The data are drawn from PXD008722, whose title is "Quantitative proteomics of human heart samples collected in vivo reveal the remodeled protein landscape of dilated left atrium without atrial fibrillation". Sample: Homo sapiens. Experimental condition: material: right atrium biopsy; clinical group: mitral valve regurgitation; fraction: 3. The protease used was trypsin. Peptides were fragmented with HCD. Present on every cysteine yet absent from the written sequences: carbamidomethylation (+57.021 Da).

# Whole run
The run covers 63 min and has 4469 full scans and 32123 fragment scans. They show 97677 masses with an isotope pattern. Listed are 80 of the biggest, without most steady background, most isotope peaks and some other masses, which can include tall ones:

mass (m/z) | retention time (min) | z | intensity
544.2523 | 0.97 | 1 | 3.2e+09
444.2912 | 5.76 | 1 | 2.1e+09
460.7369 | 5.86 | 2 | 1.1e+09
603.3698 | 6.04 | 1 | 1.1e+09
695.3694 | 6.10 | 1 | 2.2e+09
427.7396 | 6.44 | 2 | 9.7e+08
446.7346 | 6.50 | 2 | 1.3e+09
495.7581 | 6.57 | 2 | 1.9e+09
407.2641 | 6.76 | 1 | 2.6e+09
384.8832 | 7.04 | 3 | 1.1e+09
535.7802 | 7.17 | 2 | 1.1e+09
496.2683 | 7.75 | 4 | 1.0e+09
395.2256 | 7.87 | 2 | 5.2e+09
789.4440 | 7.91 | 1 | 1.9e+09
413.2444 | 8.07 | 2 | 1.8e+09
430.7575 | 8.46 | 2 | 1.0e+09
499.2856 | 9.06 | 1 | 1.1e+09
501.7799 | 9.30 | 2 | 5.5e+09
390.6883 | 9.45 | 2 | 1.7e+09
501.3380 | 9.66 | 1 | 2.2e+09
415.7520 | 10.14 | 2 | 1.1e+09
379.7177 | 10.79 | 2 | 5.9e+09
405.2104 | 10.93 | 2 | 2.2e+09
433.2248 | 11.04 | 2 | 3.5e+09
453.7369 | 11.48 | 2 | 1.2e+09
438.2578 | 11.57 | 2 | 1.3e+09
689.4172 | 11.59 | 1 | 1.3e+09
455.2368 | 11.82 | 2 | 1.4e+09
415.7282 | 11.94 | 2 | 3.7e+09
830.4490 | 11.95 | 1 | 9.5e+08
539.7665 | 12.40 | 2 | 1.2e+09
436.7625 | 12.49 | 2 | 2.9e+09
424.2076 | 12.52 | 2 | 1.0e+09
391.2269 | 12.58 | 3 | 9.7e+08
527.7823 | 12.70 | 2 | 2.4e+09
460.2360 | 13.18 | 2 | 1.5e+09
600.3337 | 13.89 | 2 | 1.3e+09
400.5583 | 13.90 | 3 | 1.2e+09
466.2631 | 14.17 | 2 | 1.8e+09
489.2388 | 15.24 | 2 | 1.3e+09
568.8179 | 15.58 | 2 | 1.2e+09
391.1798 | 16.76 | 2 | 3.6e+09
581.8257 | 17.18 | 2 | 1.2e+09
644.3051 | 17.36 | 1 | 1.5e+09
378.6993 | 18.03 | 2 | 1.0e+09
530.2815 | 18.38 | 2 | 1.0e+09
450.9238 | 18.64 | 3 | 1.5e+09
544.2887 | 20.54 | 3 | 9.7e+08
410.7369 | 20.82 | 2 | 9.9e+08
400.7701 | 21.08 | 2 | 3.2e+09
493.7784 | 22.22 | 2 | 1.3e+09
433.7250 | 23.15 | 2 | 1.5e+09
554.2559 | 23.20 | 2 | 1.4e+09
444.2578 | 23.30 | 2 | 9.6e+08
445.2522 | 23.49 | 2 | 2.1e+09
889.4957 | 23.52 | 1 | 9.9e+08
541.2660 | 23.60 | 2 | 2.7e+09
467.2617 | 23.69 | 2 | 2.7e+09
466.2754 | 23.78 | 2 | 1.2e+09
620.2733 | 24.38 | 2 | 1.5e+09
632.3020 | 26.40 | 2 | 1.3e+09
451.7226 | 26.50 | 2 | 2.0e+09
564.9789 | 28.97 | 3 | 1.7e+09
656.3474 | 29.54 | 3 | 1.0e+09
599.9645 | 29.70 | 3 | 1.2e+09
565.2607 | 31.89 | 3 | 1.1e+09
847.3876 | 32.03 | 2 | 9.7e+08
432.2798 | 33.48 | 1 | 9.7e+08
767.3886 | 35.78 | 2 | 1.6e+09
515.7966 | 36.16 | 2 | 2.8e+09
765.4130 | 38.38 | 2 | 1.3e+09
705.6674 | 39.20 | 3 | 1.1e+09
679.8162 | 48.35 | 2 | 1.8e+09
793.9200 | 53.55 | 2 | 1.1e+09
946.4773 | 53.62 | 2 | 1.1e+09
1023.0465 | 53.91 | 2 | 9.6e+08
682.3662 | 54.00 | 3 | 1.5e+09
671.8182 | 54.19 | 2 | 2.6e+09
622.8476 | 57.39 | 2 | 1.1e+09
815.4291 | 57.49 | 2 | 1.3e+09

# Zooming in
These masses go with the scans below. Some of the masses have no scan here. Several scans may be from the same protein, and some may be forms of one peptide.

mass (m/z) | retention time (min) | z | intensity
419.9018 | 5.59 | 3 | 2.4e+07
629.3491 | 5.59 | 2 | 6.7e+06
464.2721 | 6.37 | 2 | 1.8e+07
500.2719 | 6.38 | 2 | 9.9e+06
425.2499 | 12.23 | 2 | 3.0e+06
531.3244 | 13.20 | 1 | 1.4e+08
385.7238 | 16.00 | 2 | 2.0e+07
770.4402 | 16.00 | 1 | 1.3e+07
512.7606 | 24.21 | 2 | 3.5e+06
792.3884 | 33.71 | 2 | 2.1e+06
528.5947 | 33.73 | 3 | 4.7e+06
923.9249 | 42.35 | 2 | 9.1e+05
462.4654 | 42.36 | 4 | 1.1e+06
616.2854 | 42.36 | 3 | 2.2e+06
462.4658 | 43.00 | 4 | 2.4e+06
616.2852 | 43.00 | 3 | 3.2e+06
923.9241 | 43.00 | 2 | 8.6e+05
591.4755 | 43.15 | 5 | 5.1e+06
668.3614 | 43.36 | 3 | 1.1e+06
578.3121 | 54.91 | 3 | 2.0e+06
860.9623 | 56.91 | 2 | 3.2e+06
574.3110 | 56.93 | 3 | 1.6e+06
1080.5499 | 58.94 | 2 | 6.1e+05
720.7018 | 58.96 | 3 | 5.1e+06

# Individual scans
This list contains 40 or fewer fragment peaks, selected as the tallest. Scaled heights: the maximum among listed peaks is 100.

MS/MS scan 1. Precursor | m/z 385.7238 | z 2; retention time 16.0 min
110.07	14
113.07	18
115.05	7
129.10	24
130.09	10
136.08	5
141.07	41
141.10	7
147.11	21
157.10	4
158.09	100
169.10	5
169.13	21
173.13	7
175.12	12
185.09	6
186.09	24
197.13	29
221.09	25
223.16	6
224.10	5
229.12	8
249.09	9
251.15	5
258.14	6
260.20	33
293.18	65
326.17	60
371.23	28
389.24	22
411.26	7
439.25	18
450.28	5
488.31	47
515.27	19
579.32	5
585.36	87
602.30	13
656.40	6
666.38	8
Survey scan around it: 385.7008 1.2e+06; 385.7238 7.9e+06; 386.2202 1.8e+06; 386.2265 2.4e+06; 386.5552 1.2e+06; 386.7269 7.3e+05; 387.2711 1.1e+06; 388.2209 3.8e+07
Match: NAPVELK
Assignment confidence: 0.99
Protein: 26S proteasome non-ATPase regulatory subunit 5 (PSMD5, Q16401)
Ion assignments: y1 = 147.11 | y2 = 260.20 | y3 = 389.24 | y4 = 488.31 | y5 = 585.36 | y5++ = 293.18 | y6 = 656.40 | b2 = 186.09 | y1-H2O = 129.10 | y1-NH3 = 130.09 | y3-H2O = 371.23 | a2 = 158.09 | internal-AP-CO = 141.10 | internal-AP = 169.10 | internal-PV-CO = 169.13 | internal-PV = 197.13 | internal-VE = 229.12 | internal-PVE = 326.17 | internal-PVEL = 439.25

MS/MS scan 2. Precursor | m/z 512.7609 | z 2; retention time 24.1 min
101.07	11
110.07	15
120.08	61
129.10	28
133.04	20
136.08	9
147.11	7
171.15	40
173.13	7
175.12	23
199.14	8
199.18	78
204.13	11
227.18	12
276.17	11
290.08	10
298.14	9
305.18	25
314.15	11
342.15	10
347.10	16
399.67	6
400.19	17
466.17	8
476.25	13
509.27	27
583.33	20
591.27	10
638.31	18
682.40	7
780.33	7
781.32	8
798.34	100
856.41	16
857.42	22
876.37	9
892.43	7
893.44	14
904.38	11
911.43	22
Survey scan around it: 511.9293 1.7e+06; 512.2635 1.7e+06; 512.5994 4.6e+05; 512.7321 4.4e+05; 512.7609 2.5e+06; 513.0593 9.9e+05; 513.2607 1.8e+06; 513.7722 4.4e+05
Match: IICQ[Deamidated]GFTGK
Assignment confidence: 0.99
Protein: Succinate--CoA ligase [ADP/GDP-forming] subunit alpha, mitochondrial (SUCLG1, P53597)
Ion assignments: y1 = 147.11 | y2 = 204.13 | y3 = 305.18 | y5 = 509.27 | y6 = 638.31 | y7 = 798.34 | y7++ = 399.67 | y8 = 911.43 | b2 = 227.18 | y1-H2O = 129.10 | y7-H2O = 780.33 | y7-NH3 = 781.32 | a2 = 199.18 | internal-CQ[Deamidated] = 290.08 | internal-CQ[Deamidated]G = 347.10 | imm F = 120.08 | imm C(cam) = 133.04

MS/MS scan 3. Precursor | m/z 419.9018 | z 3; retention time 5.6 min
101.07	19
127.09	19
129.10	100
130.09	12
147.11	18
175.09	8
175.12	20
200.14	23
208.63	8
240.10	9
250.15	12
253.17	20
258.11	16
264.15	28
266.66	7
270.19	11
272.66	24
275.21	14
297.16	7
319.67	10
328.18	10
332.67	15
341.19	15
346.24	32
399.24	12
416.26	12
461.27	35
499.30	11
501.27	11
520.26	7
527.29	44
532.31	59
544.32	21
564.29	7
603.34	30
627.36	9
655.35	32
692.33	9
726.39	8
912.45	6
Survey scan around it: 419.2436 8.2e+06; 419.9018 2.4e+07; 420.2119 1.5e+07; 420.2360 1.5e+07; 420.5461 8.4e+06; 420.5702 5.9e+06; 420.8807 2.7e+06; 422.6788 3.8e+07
Match: LREQQAADAKK
Assignment confidence: 0.99
Protein: ADP-ribosylation factor GTPase-activating protein 2 (ARFGAP2, Q8N6H7)
Ion assignments: y1 = 147.11 | y2 = 275.21 | y3 = 346.24 | y4 = 461.27 | y5 = 532.31 | y5++ = 266.66 | y6 = 603.34 | b2 = 270.19 | b3 = 399.24 | b4 = 527.29 | b4++ = 264.15 | b5 = 655.35 | b5++ = 328.18 | b6 = 726.39 | b8 = 912.45 | y1-H2O = 129.10 | y1-NH3 = 130.09 | y10-NH3++ = 564.29 | b2-NH3 = 253.17 | b2-NH3++ = 127.09 | b5-NH3++ = 319.67 | a4 = 499.30 | a5 = 627.36 | internal-AK = 200.14 | internal-EQ-H2O = 240.10 | internal-EQ = 258.11 | imm Q = 101.07

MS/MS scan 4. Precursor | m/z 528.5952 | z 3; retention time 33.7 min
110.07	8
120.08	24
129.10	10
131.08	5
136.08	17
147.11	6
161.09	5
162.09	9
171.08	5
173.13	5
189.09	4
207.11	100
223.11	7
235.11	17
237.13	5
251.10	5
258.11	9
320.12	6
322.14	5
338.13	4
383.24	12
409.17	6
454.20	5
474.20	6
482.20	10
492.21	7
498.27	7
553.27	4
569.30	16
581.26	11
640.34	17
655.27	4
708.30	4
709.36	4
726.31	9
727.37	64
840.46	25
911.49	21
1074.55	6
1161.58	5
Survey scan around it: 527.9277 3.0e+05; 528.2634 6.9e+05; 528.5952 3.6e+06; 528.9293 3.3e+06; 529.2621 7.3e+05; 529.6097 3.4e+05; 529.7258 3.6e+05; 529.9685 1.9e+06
Match: SFTSSYAISAAN[Deamidated]HVK
Assignment confidence: 0.99
Protein: cGMP-inhibited 3',5'-cyclic phosphodiesterase 3A (PDE3A, Q14432)
Ion assignments: y1 = 147.11 | y3 = 383.24 | y4 = 498.27 | y5 = 569.30 | y6 = 640.34 | y7 = 727.37 | y8 = 840.46 | y9 = 911.49 | y10 = 1074.55 | y11 = 1161.58 | b2 = 235.11 | y1-H2O = 129.10 | y7-H2O = 709.36 | b5-H2O = 492.21 | b6-H2O = 655.27 | b7-H2O = 726.31 | a2 = 207.11 | internal-TS-CO = 161.09 | internal-TS-H2O = 171.08 | internal-TS = 189.09 | internal-SY-CO = 223.11 | internal-HV = 237.13 | internal-SY = 251.10 | internal-AAN[Deamidated] = 258.11 | internal-SSY-H2O = 320.12 | internal-SYA = 322.14 | internal-SSY = 338.13 | internal-SSYA = 409.17 | imm H = 110.07 | imm F = 120.08 | imm Y = 136.08

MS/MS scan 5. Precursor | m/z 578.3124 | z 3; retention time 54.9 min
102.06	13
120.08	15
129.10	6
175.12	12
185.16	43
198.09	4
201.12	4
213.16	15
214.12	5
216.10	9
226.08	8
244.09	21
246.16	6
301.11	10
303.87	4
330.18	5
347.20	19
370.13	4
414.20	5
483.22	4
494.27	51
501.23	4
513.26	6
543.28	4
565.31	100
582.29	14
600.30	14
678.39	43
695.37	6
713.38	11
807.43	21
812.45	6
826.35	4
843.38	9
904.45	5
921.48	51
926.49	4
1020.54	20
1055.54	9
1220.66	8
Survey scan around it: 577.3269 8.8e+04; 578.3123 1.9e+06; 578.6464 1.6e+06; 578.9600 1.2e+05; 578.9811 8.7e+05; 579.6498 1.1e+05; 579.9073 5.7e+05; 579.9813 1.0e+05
Match: VIGN[Deamidated]QSLVNELAFTAR
Assignment confidence: 0.65
Other candidates: VIGNQ[Deamidated]SLVNELAFTAR, 0.30
These differ only in where the modification sits.
Protein: Delta(3,5)-Delta(2,4)-dienoyl-CoA isomerase, mitochondrial (ECH1, Q13011)
Ion assignments (top candidate): y1 = 175.12 | y2 = 246.16 | y3 = 347.20 | y4 = 494.27 | y5 = 565.31 | y6 = 678.39 | y7 = 807.43 | y8 = 921.48 | y9 = 1020.54 | y11 = 1220.66 | b2 = 213.16 | b5 = 513.26 | b6 = 600.30 | b7 = 713.38 | b8 = 812.45 | b9 = 926.49 | b10 = 1055.54 | y3-NH3 = 330.18 | y8-NH3 = 904.45 | b6-H2O = 582.29 | b7-H2O = 695.37 | a2 = 185.16 | internal-QS-H2O = 198.09 | internal-SL = 201.12 | internal-VN = 214.12 | internal-QS = 216.10 | internal-N[Deamidated]Q = 244.09 | internal-GN[Deamidated]Q = 301.11 | internal-IGN[Deamidated]Q = 414.20 | imm E = 102.06 | imm F = 120.08

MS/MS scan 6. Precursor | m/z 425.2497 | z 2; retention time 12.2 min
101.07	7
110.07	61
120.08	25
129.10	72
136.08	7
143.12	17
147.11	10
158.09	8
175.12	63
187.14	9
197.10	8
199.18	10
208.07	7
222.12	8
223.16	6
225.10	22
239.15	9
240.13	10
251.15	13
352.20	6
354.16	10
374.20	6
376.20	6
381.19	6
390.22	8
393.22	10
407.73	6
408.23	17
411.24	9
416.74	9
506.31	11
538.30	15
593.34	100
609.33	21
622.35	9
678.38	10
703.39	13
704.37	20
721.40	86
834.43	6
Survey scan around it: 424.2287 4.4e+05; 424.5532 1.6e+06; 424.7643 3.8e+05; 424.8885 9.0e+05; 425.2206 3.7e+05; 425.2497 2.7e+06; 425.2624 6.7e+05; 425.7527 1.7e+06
Match: KQSLFAR
Assignment confidence: 0.99
Protein: Intermembrane lipid transfer protein VPS13C (VPS13C, Q709C8)
Ion assignments: y1 = 175.12 | y3 = 393.22 | y4 = 506.31 | y5 = 593.34 | y6 = 721.40 | y1-NH3 = 158.09 | y3-NH3 = 376.20 | y6-H2O = 703.39 | y6-NH3 = 704.37 | y6-H2O++ = 352.20 | b2-H2O = 239.15 | b2-NH3 = 240.13 | p-NH3++ = 416.74 | imm Q = 101.07 | imm F = 120.08

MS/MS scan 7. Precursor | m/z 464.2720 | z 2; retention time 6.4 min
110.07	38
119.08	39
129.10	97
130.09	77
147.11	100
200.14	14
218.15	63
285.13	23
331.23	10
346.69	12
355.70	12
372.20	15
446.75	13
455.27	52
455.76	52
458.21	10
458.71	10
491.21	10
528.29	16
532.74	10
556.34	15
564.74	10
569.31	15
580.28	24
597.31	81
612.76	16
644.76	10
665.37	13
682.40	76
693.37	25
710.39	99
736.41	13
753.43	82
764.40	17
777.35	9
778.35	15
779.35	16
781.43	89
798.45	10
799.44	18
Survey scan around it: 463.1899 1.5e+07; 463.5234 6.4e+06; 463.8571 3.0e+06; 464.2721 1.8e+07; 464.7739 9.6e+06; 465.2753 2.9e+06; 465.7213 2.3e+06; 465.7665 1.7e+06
Match: QSRPGALAK
Assignment confidence: 0.99
Protein: cGMP-inhibited 3',5'-cyclic phosphodiesterase 3A (PDE3A, Q14432)
Ion assignments: y1 = 147.11 | y2 = 218.15 | y3 = 331.23 | y6 = 556.34 | b3 = 372.20 | b6 = 597.31 | b7 = 710.39 | b7++ = 355.70 | b8 = 781.43 | y1-H2O = 129.10 | y1-NH3 = 130.09 | y2-H2O = 200.14 | b6-NH3 = 580.28 | b7-NH3 = 693.37 | b7-H2O++ = 346.69 | b8-NH3 = 764.40 | a6 = 569.31 | a7 = 682.40 | a8 = 753.43 | p-H2O++ = 455.27 | p-NH3++ = 455.76

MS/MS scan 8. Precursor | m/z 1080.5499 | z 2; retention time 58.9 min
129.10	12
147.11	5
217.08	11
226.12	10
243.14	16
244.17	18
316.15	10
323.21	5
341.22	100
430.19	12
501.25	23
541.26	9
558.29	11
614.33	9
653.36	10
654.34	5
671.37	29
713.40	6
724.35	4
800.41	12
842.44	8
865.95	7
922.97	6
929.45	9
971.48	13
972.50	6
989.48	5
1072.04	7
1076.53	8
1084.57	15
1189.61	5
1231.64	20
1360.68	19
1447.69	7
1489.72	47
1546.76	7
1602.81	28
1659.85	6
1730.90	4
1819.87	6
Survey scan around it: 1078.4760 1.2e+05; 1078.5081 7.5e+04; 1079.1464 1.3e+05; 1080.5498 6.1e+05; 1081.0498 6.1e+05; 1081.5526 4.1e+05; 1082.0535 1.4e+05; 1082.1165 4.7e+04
Match: TDVNKIEEFLEEVLCPPK
Assignment confidence: 0.99
Protein: Chloride intracellular channel protein 4 (CLIC4, Q9Y696)
Ion assignments: y1 = 147.11 | y2 = 244.17 | y3 = 341.22 | y4 = 501.25 | y5 = 614.33 | y6 = 713.40 | y7 = 842.44 | y8 = 971.48 | y9 = 1084.57 | y10 = 1231.64 | y11 = 1360.68 | y12 = 1489.72 | y13 = 1602.81 | y14 = 1730.90 | y14++ = 865.95 | y15++ = 922.97 | y16++ = 972.50 | b2 = 217.08 | b3 = 316.15 | b4 = 430.19 | b5 = 558.29 | b6 = 671.37 | b7 = 800.41 | b8 = 929.45 | b9 = 1076.53 | b10 = 1189.61 | b12 = 1447.69 | b12++ = 724.35 | b13 = 1546.76 | b14 = 1659.85 | b15 = 1819.87 | y1-H2O = 129.10 | y3-H2O = 323.21 | b5-NH3 = 541.26 | b6-H2O = 653.36 | b6-NH3 = 654.34 | p-NH3++ = 1072.04 | internal-NK = 243.14

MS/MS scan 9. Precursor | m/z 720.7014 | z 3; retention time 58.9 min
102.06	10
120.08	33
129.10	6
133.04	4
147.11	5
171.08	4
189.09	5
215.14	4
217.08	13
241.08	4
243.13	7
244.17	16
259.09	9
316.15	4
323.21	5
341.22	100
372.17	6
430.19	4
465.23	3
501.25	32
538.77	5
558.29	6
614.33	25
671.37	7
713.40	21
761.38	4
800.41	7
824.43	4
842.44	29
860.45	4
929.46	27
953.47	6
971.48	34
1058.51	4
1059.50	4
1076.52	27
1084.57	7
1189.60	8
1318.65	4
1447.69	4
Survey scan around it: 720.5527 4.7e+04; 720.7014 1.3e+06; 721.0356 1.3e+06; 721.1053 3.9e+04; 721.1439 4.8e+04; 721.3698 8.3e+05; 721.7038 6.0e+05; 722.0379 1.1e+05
The same neutral mass as scan 8, in a different charge state and at about the same time. Shared peaks include scan 8's y2, y3, y4, y5, y6, y7, y8 and y9.
Match: TDVNKIEEFLEEVLCPPK
Assignment confidence: 0.99
Protein: Chloride intracellular channel protein 4 (CLIC4, Q9Y696)
Ion assignments: y1 = 147.11 | y2 = 244.17 | y3 = 341.22 | y4 = 501.25 | y5 = 614.33 | y6 = 713.40 | y7 = 842.44 | y8 = 971.48 | y9 = 1084.57 | b2 = 217.08 | b3 = 316.15 | b4 = 430.19 | b5 = 558.29 | b6 = 671.37 | b7 = 800.41 | b8 = 929.46 | b8++ = 465.23 | b9 = 1076.52 | b9++ = 538.77 | b10 = 1189.60 | b11 = 1318.65 | b12 = 1447.69 | y1-H2O = 129.10 | y3-H2O = 323.21 | y7-H2O = 824.43 | y8-H2O = 953.47 | b9-H2O = 1058.51 | b9-NH3 = 1059.50 | a2 = 189.09 | internal-IE-CO = 215.14 | internal-EE-H2O = 241.08 | internal-IE = 243.13 | internal-EE = 259.09 | internal-IEE = 372.17 | imm E = 102.06 | imm F = 120.08 | imm C(cam) = 133.04

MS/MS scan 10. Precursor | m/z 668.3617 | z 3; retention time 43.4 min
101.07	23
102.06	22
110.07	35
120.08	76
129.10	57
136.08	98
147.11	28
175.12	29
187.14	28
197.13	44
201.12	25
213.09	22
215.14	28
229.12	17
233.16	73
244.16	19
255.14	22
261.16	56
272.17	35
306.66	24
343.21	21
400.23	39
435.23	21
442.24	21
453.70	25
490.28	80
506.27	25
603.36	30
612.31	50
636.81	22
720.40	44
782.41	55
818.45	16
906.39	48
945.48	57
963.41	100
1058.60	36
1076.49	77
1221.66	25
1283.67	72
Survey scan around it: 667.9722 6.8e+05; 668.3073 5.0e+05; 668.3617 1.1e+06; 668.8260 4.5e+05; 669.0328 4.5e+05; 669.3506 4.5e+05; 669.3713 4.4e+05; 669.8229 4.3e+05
Match: ITAPTHVPLQYIGPN[Deamidated]QPR
Assignment confidence: 0.85
Protein: Serine--tRNA ligase, mitochondrial (SARS2, Q9NP81)
Ion assignments: y1 = 175.12 | y2 = 272.17 | y3 = 400.23 | y5 = 612.31 | y5++ = 306.66 | y7 = 782.41 | y8 = 945.48 | y11 = 1283.67 | b2 = 215.14 | b7 = 720.40 | b10 = 1058.60 | b11 = 1221.66 | y2-NH3 = 255.14 | b2-H2O = 197.13 | a2 = 187.14 | internal-PN[Deamidated] = 213.09 | internal-PTHV = 435.23 | imm Q = 101.07 | imm H = 110.07 | imm Y = 136.08

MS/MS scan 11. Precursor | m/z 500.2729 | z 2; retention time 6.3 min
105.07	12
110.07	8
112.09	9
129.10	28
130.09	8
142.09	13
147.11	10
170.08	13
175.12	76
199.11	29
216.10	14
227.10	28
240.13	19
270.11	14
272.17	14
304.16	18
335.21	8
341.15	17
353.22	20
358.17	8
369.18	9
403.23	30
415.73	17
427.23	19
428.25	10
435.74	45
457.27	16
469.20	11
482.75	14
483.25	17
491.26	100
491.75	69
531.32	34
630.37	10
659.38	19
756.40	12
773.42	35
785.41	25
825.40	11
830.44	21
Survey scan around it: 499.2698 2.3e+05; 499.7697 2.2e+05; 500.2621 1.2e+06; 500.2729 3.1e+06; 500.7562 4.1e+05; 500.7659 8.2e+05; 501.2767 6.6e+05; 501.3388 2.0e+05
Match: not identified

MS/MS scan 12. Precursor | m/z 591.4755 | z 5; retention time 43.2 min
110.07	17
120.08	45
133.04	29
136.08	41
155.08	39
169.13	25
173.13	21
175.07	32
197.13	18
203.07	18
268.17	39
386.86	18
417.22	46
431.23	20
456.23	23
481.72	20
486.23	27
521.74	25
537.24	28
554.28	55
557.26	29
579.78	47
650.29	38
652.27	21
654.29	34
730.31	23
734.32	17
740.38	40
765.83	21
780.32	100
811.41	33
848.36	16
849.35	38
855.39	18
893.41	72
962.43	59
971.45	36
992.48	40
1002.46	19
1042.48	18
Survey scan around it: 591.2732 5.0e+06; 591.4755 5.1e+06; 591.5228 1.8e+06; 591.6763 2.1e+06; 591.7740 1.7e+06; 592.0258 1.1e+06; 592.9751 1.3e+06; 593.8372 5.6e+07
Match: HVN[Deamidated]GQDQIVPGLYACGEAACASVHGANR with an M+1 precursor
Assignment confidence: 0.85
Protein: Succinate dehydrogenase [ubiquinone] flavoprotein subunit, mitochondrial (SDHA, P31040)
Ion assignments: y4 = 417.22 | y5 = 554.28 | y7 = 740.38 | y8 = 811.41 | y9 = 971.45 | y9++ = 486.23 | y10 = 1042.48 | y10++ = 521.74 | y11++ = 557.26 | y13++ = 650.29 | y14++ = 730.31 | y15++ = 765.83 | y19+++ = 654.29 | b5 = 537.24 | b6 = 652.27 | b7 = 780.32 | b8 = 893.41 | b9 = 992.48 | internal-PG = 155.08 | internal-VP-CO = 169.13 | internal-VP = 197.13 | internal-PGL = 268.17 | internal-PGLY = 431.23 | imm H = 110.07 | imm C(cam) = 133.04 | imm Y = 136.08

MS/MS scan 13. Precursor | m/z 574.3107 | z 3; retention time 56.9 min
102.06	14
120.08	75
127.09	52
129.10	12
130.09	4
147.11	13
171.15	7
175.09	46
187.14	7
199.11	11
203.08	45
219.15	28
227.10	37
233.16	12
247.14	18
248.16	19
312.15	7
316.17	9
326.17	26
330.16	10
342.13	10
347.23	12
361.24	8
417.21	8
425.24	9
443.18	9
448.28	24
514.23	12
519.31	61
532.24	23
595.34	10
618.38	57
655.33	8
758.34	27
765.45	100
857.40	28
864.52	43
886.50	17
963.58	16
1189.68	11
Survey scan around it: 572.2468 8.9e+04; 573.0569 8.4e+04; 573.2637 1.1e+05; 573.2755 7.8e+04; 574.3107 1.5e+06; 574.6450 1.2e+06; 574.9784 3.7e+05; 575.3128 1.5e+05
Match: AMITDPEVVFVASLTK
Assignment confidence: 0.99
Protein: Intermembrane lipid transfer protein VPS13C (VPS13C, Q709C8)
Ion assignments: y1 = 147.11 | y2 = 248.16 | y3 = 361.24 | y4 = 448.28 | y5 = 519.31 | y6 = 618.38 | y7 = 765.45 | y8 = 864.52 | y9 = 963.58 | y11 = 1189.68 | y11++ = 595.34 | b2 = 203.08 | b3 = 316.17 | b4 = 417.21 | b5 = 532.24 | b7 = 758.34 | b8 = 857.40 | y1-H2O = 129.10 | y1-NH3 = 130.09 | b5-H2O = 514.23 | a2 = 175.09 | internal-PE-CO = 199.11 | internal-VF-CO = 219.15 | internal-PE = 227.10 | internal-VF = 247.14 | internal-ITD-H2O = 312.15 | internal-PEV = 326.17 | internal-ITD = 330.16 | internal-DPE = 342.13 | internal-PEVV = 425.24 | internal-TDPE = 443.18 | imm E = 102.06 | imm F = 120.08

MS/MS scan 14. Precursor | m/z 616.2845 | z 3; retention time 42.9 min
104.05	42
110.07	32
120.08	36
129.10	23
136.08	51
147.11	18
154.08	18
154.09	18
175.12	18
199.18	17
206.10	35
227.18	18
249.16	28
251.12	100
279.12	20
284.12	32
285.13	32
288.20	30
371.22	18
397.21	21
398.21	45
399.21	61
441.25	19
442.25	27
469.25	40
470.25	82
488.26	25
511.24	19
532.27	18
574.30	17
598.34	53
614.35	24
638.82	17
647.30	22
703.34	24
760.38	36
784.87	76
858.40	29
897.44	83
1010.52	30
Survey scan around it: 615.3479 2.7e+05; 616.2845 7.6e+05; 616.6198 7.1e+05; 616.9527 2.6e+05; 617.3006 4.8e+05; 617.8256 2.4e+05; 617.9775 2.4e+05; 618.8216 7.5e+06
Match: MFYEEHLHLDDEIR
Assignment confidence: 0.99
Protein: Acireductone dioxygenase (ADI1, Q9BV57)
Ion assignments: y1 = 175.12 | y2 = 288.20 | y4 = 532.27 | y5 = 647.30 | y6 = 760.38 | y7 = 897.44 | y8 = 1010.52 | y9++ = 574.30 | y10++ = 638.82 | y11++ = 703.34 | y12++ = 784.87 | y13++ = 858.40 | b2 = 279.12 | a2 = 251.12 | imm M = 104.05 | imm H = 110.07 | imm F = 120.08 | imm Y = 136.08

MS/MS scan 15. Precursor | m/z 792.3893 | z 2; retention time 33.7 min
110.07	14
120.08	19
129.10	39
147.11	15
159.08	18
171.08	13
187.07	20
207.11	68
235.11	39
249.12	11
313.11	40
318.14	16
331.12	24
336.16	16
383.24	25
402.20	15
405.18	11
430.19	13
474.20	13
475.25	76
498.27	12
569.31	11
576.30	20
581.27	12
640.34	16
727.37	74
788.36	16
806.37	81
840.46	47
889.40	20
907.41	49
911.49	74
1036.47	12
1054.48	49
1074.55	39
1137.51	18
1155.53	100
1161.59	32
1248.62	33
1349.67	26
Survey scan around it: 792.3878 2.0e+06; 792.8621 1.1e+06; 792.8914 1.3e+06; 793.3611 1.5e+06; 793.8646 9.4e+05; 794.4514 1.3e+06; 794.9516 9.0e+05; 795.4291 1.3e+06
The same neutral mass as scan 4, in a different charge state and at about the same time. The peaks in common include scan 4's y4, y5, y6, y7, y8, y9, y10 and y11.
Match: SFTSSYAISAAN[Deamidated]HVK
Assignment confidence: 0.99
Protein: cGMP-inhibited 3',5'-cyclic phosphodiesterase 3A (PDE3A, Q14432)
Ion assignments: y1 = 147.11 | y3 = 383.24 | y4 = 498.27 | y5 = 569.31 | y6 = 640.34 | y7 = 727.37 | y8 = 840.46 | y9 = 911.49 | y10 = 1074.55 | y11 = 1161.59 | y12 = 1248.62 | y13 = 1349.67 | b2 = 235.11 | b3 = 336.16 | y1-H2O = 129.10 | b3-H2O = 318.14 | b4-H2O = 405.18 | a2 = 207.11 | internal-SA = 159.08 | internal-AN[Deamidated] = 187.07 | internal-FT = 249.12 | imm H = 110.07 | imm F = 120.08

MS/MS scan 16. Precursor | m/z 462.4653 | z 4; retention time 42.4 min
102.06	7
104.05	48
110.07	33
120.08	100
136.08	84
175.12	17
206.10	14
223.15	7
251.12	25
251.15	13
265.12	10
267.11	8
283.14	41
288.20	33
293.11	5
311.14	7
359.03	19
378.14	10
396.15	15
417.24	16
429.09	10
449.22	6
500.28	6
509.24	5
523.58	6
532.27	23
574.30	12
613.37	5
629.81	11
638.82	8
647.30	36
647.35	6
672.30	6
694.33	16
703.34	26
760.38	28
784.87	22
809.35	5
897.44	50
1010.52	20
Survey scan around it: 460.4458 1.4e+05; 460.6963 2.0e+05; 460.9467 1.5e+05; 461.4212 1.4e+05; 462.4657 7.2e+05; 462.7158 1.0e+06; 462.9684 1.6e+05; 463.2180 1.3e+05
The same neutral mass as scan 14, in a different charge state. Shared peaks include scan 14's y5, y6, y7, y8, y9++, y10++, y11++ and y12++.
Match: MFYEEHLHLDDEIR
Assignment confidence: 0.99
Protein: Acireductone dioxygenase (ADI1, Q9BV57)
Ion assignments: y1 = 175.12 | y2 = 288.20 | y3 = 417.24 | y4 = 532.27 | y5 = 647.30 | y6 = 760.38 | y7 = 897.44 | y7++ = 449.22 | y8 = 1010.52 | y9++ = 574.30 | y10++ = 638.82 | y11++ = 703.34 | y12++ = 784.87 | y12+++ = 523.58 | y10-H2O++ = 629.81 | y11-H2O++ = 694.33 | a2 = 251.12 | internal-HL-CO = 223.15 | internal-HL = 251.15 | internal-YE-CO = 265.12 | internal-EH = 267.11 | internal-FY-CO = 283.14 | internal-YE = 293.11 | internal-FY = 311.14 | internal-EEH-H2O = 378.14 | internal-EEH = 396.15 | internal-EEHL = 509.24 | imm E = 102.06 | imm M = 104.05 | imm H = 110.07 | imm F = 120.08 | imm Y = 136.08

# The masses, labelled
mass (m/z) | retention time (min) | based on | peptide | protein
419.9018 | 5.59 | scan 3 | LREQQAADAKK | ARFGAP2
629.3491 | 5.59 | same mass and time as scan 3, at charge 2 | LREQQAADAKK | ARFGAP2
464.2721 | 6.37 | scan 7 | QSRPGALAK | PDE3A
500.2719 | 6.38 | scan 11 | unassigned | -
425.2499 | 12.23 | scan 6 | KQSLFAR | VPS13C
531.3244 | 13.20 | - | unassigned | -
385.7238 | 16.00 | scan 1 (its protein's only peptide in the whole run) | NAPVELK | PSMD5 (rests on one peptide)
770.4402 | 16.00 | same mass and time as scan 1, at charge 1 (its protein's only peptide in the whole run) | NAPVELK | PSMD5 (rests on one peptide)
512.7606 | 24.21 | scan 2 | IICQ[Deamidated]GFTGK | SUCLG1
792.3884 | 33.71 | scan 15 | SFTSSYAISAAN[Deamidated]HVK | PDE3A
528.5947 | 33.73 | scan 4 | SFTSSYAISAAN[Deamidated]HVK | PDE3A
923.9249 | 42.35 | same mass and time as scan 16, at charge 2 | MFYEEHLHLDDEIR | ADI1
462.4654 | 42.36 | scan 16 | MFYEEHLHLDDEIR | ADI1
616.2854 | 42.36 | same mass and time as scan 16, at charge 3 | MFYEEHLHLDDEIR | ADI1
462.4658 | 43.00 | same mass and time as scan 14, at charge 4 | MFYEEHLHLDDEIR | ADI1
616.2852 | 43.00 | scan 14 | MFYEEHLHLDDEIR | ADI1
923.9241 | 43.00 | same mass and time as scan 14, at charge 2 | MFYEEHLHLDDEIR | ADI1
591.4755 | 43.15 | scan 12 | HVN[Deamidated]GQDQIVPGLYACGEAACASVHGANR with an M+1 precursor | SDHA
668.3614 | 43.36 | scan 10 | ITAPTHVPLQYIGPN[Deamidated]QPR | SARS2
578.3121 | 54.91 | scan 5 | VIGN[Deamidated]QSLVNELAFTAR (site uncertain) | ECH1
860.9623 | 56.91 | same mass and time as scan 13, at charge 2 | AMITDPEVVFVASLTK | VPS13C
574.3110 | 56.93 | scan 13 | AMITDPEVVFVASLTK | VPS13C
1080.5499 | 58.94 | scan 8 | TDVNKIEEFLEEVLCPPK | CLIC4
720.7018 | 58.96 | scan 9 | TDVNKIEEFLEEVLCPPK | CLIC4

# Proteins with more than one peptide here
- Scans 4, 7 and 15: 2 peptides of cGMP-inhibited 3',5'-cyclic phosphodiesterase 3A (PDE3A, Q14432). These scans cover residues 492-506 and 510-518 of its 1141 residues.
- Scans 6 and 13: 2 peptides of Intermembrane lipid transfer protein VPS13C (VPS13C, Q709C8). These scans cover residues 1122-1128 and 2107-2122 of its 3753 residues.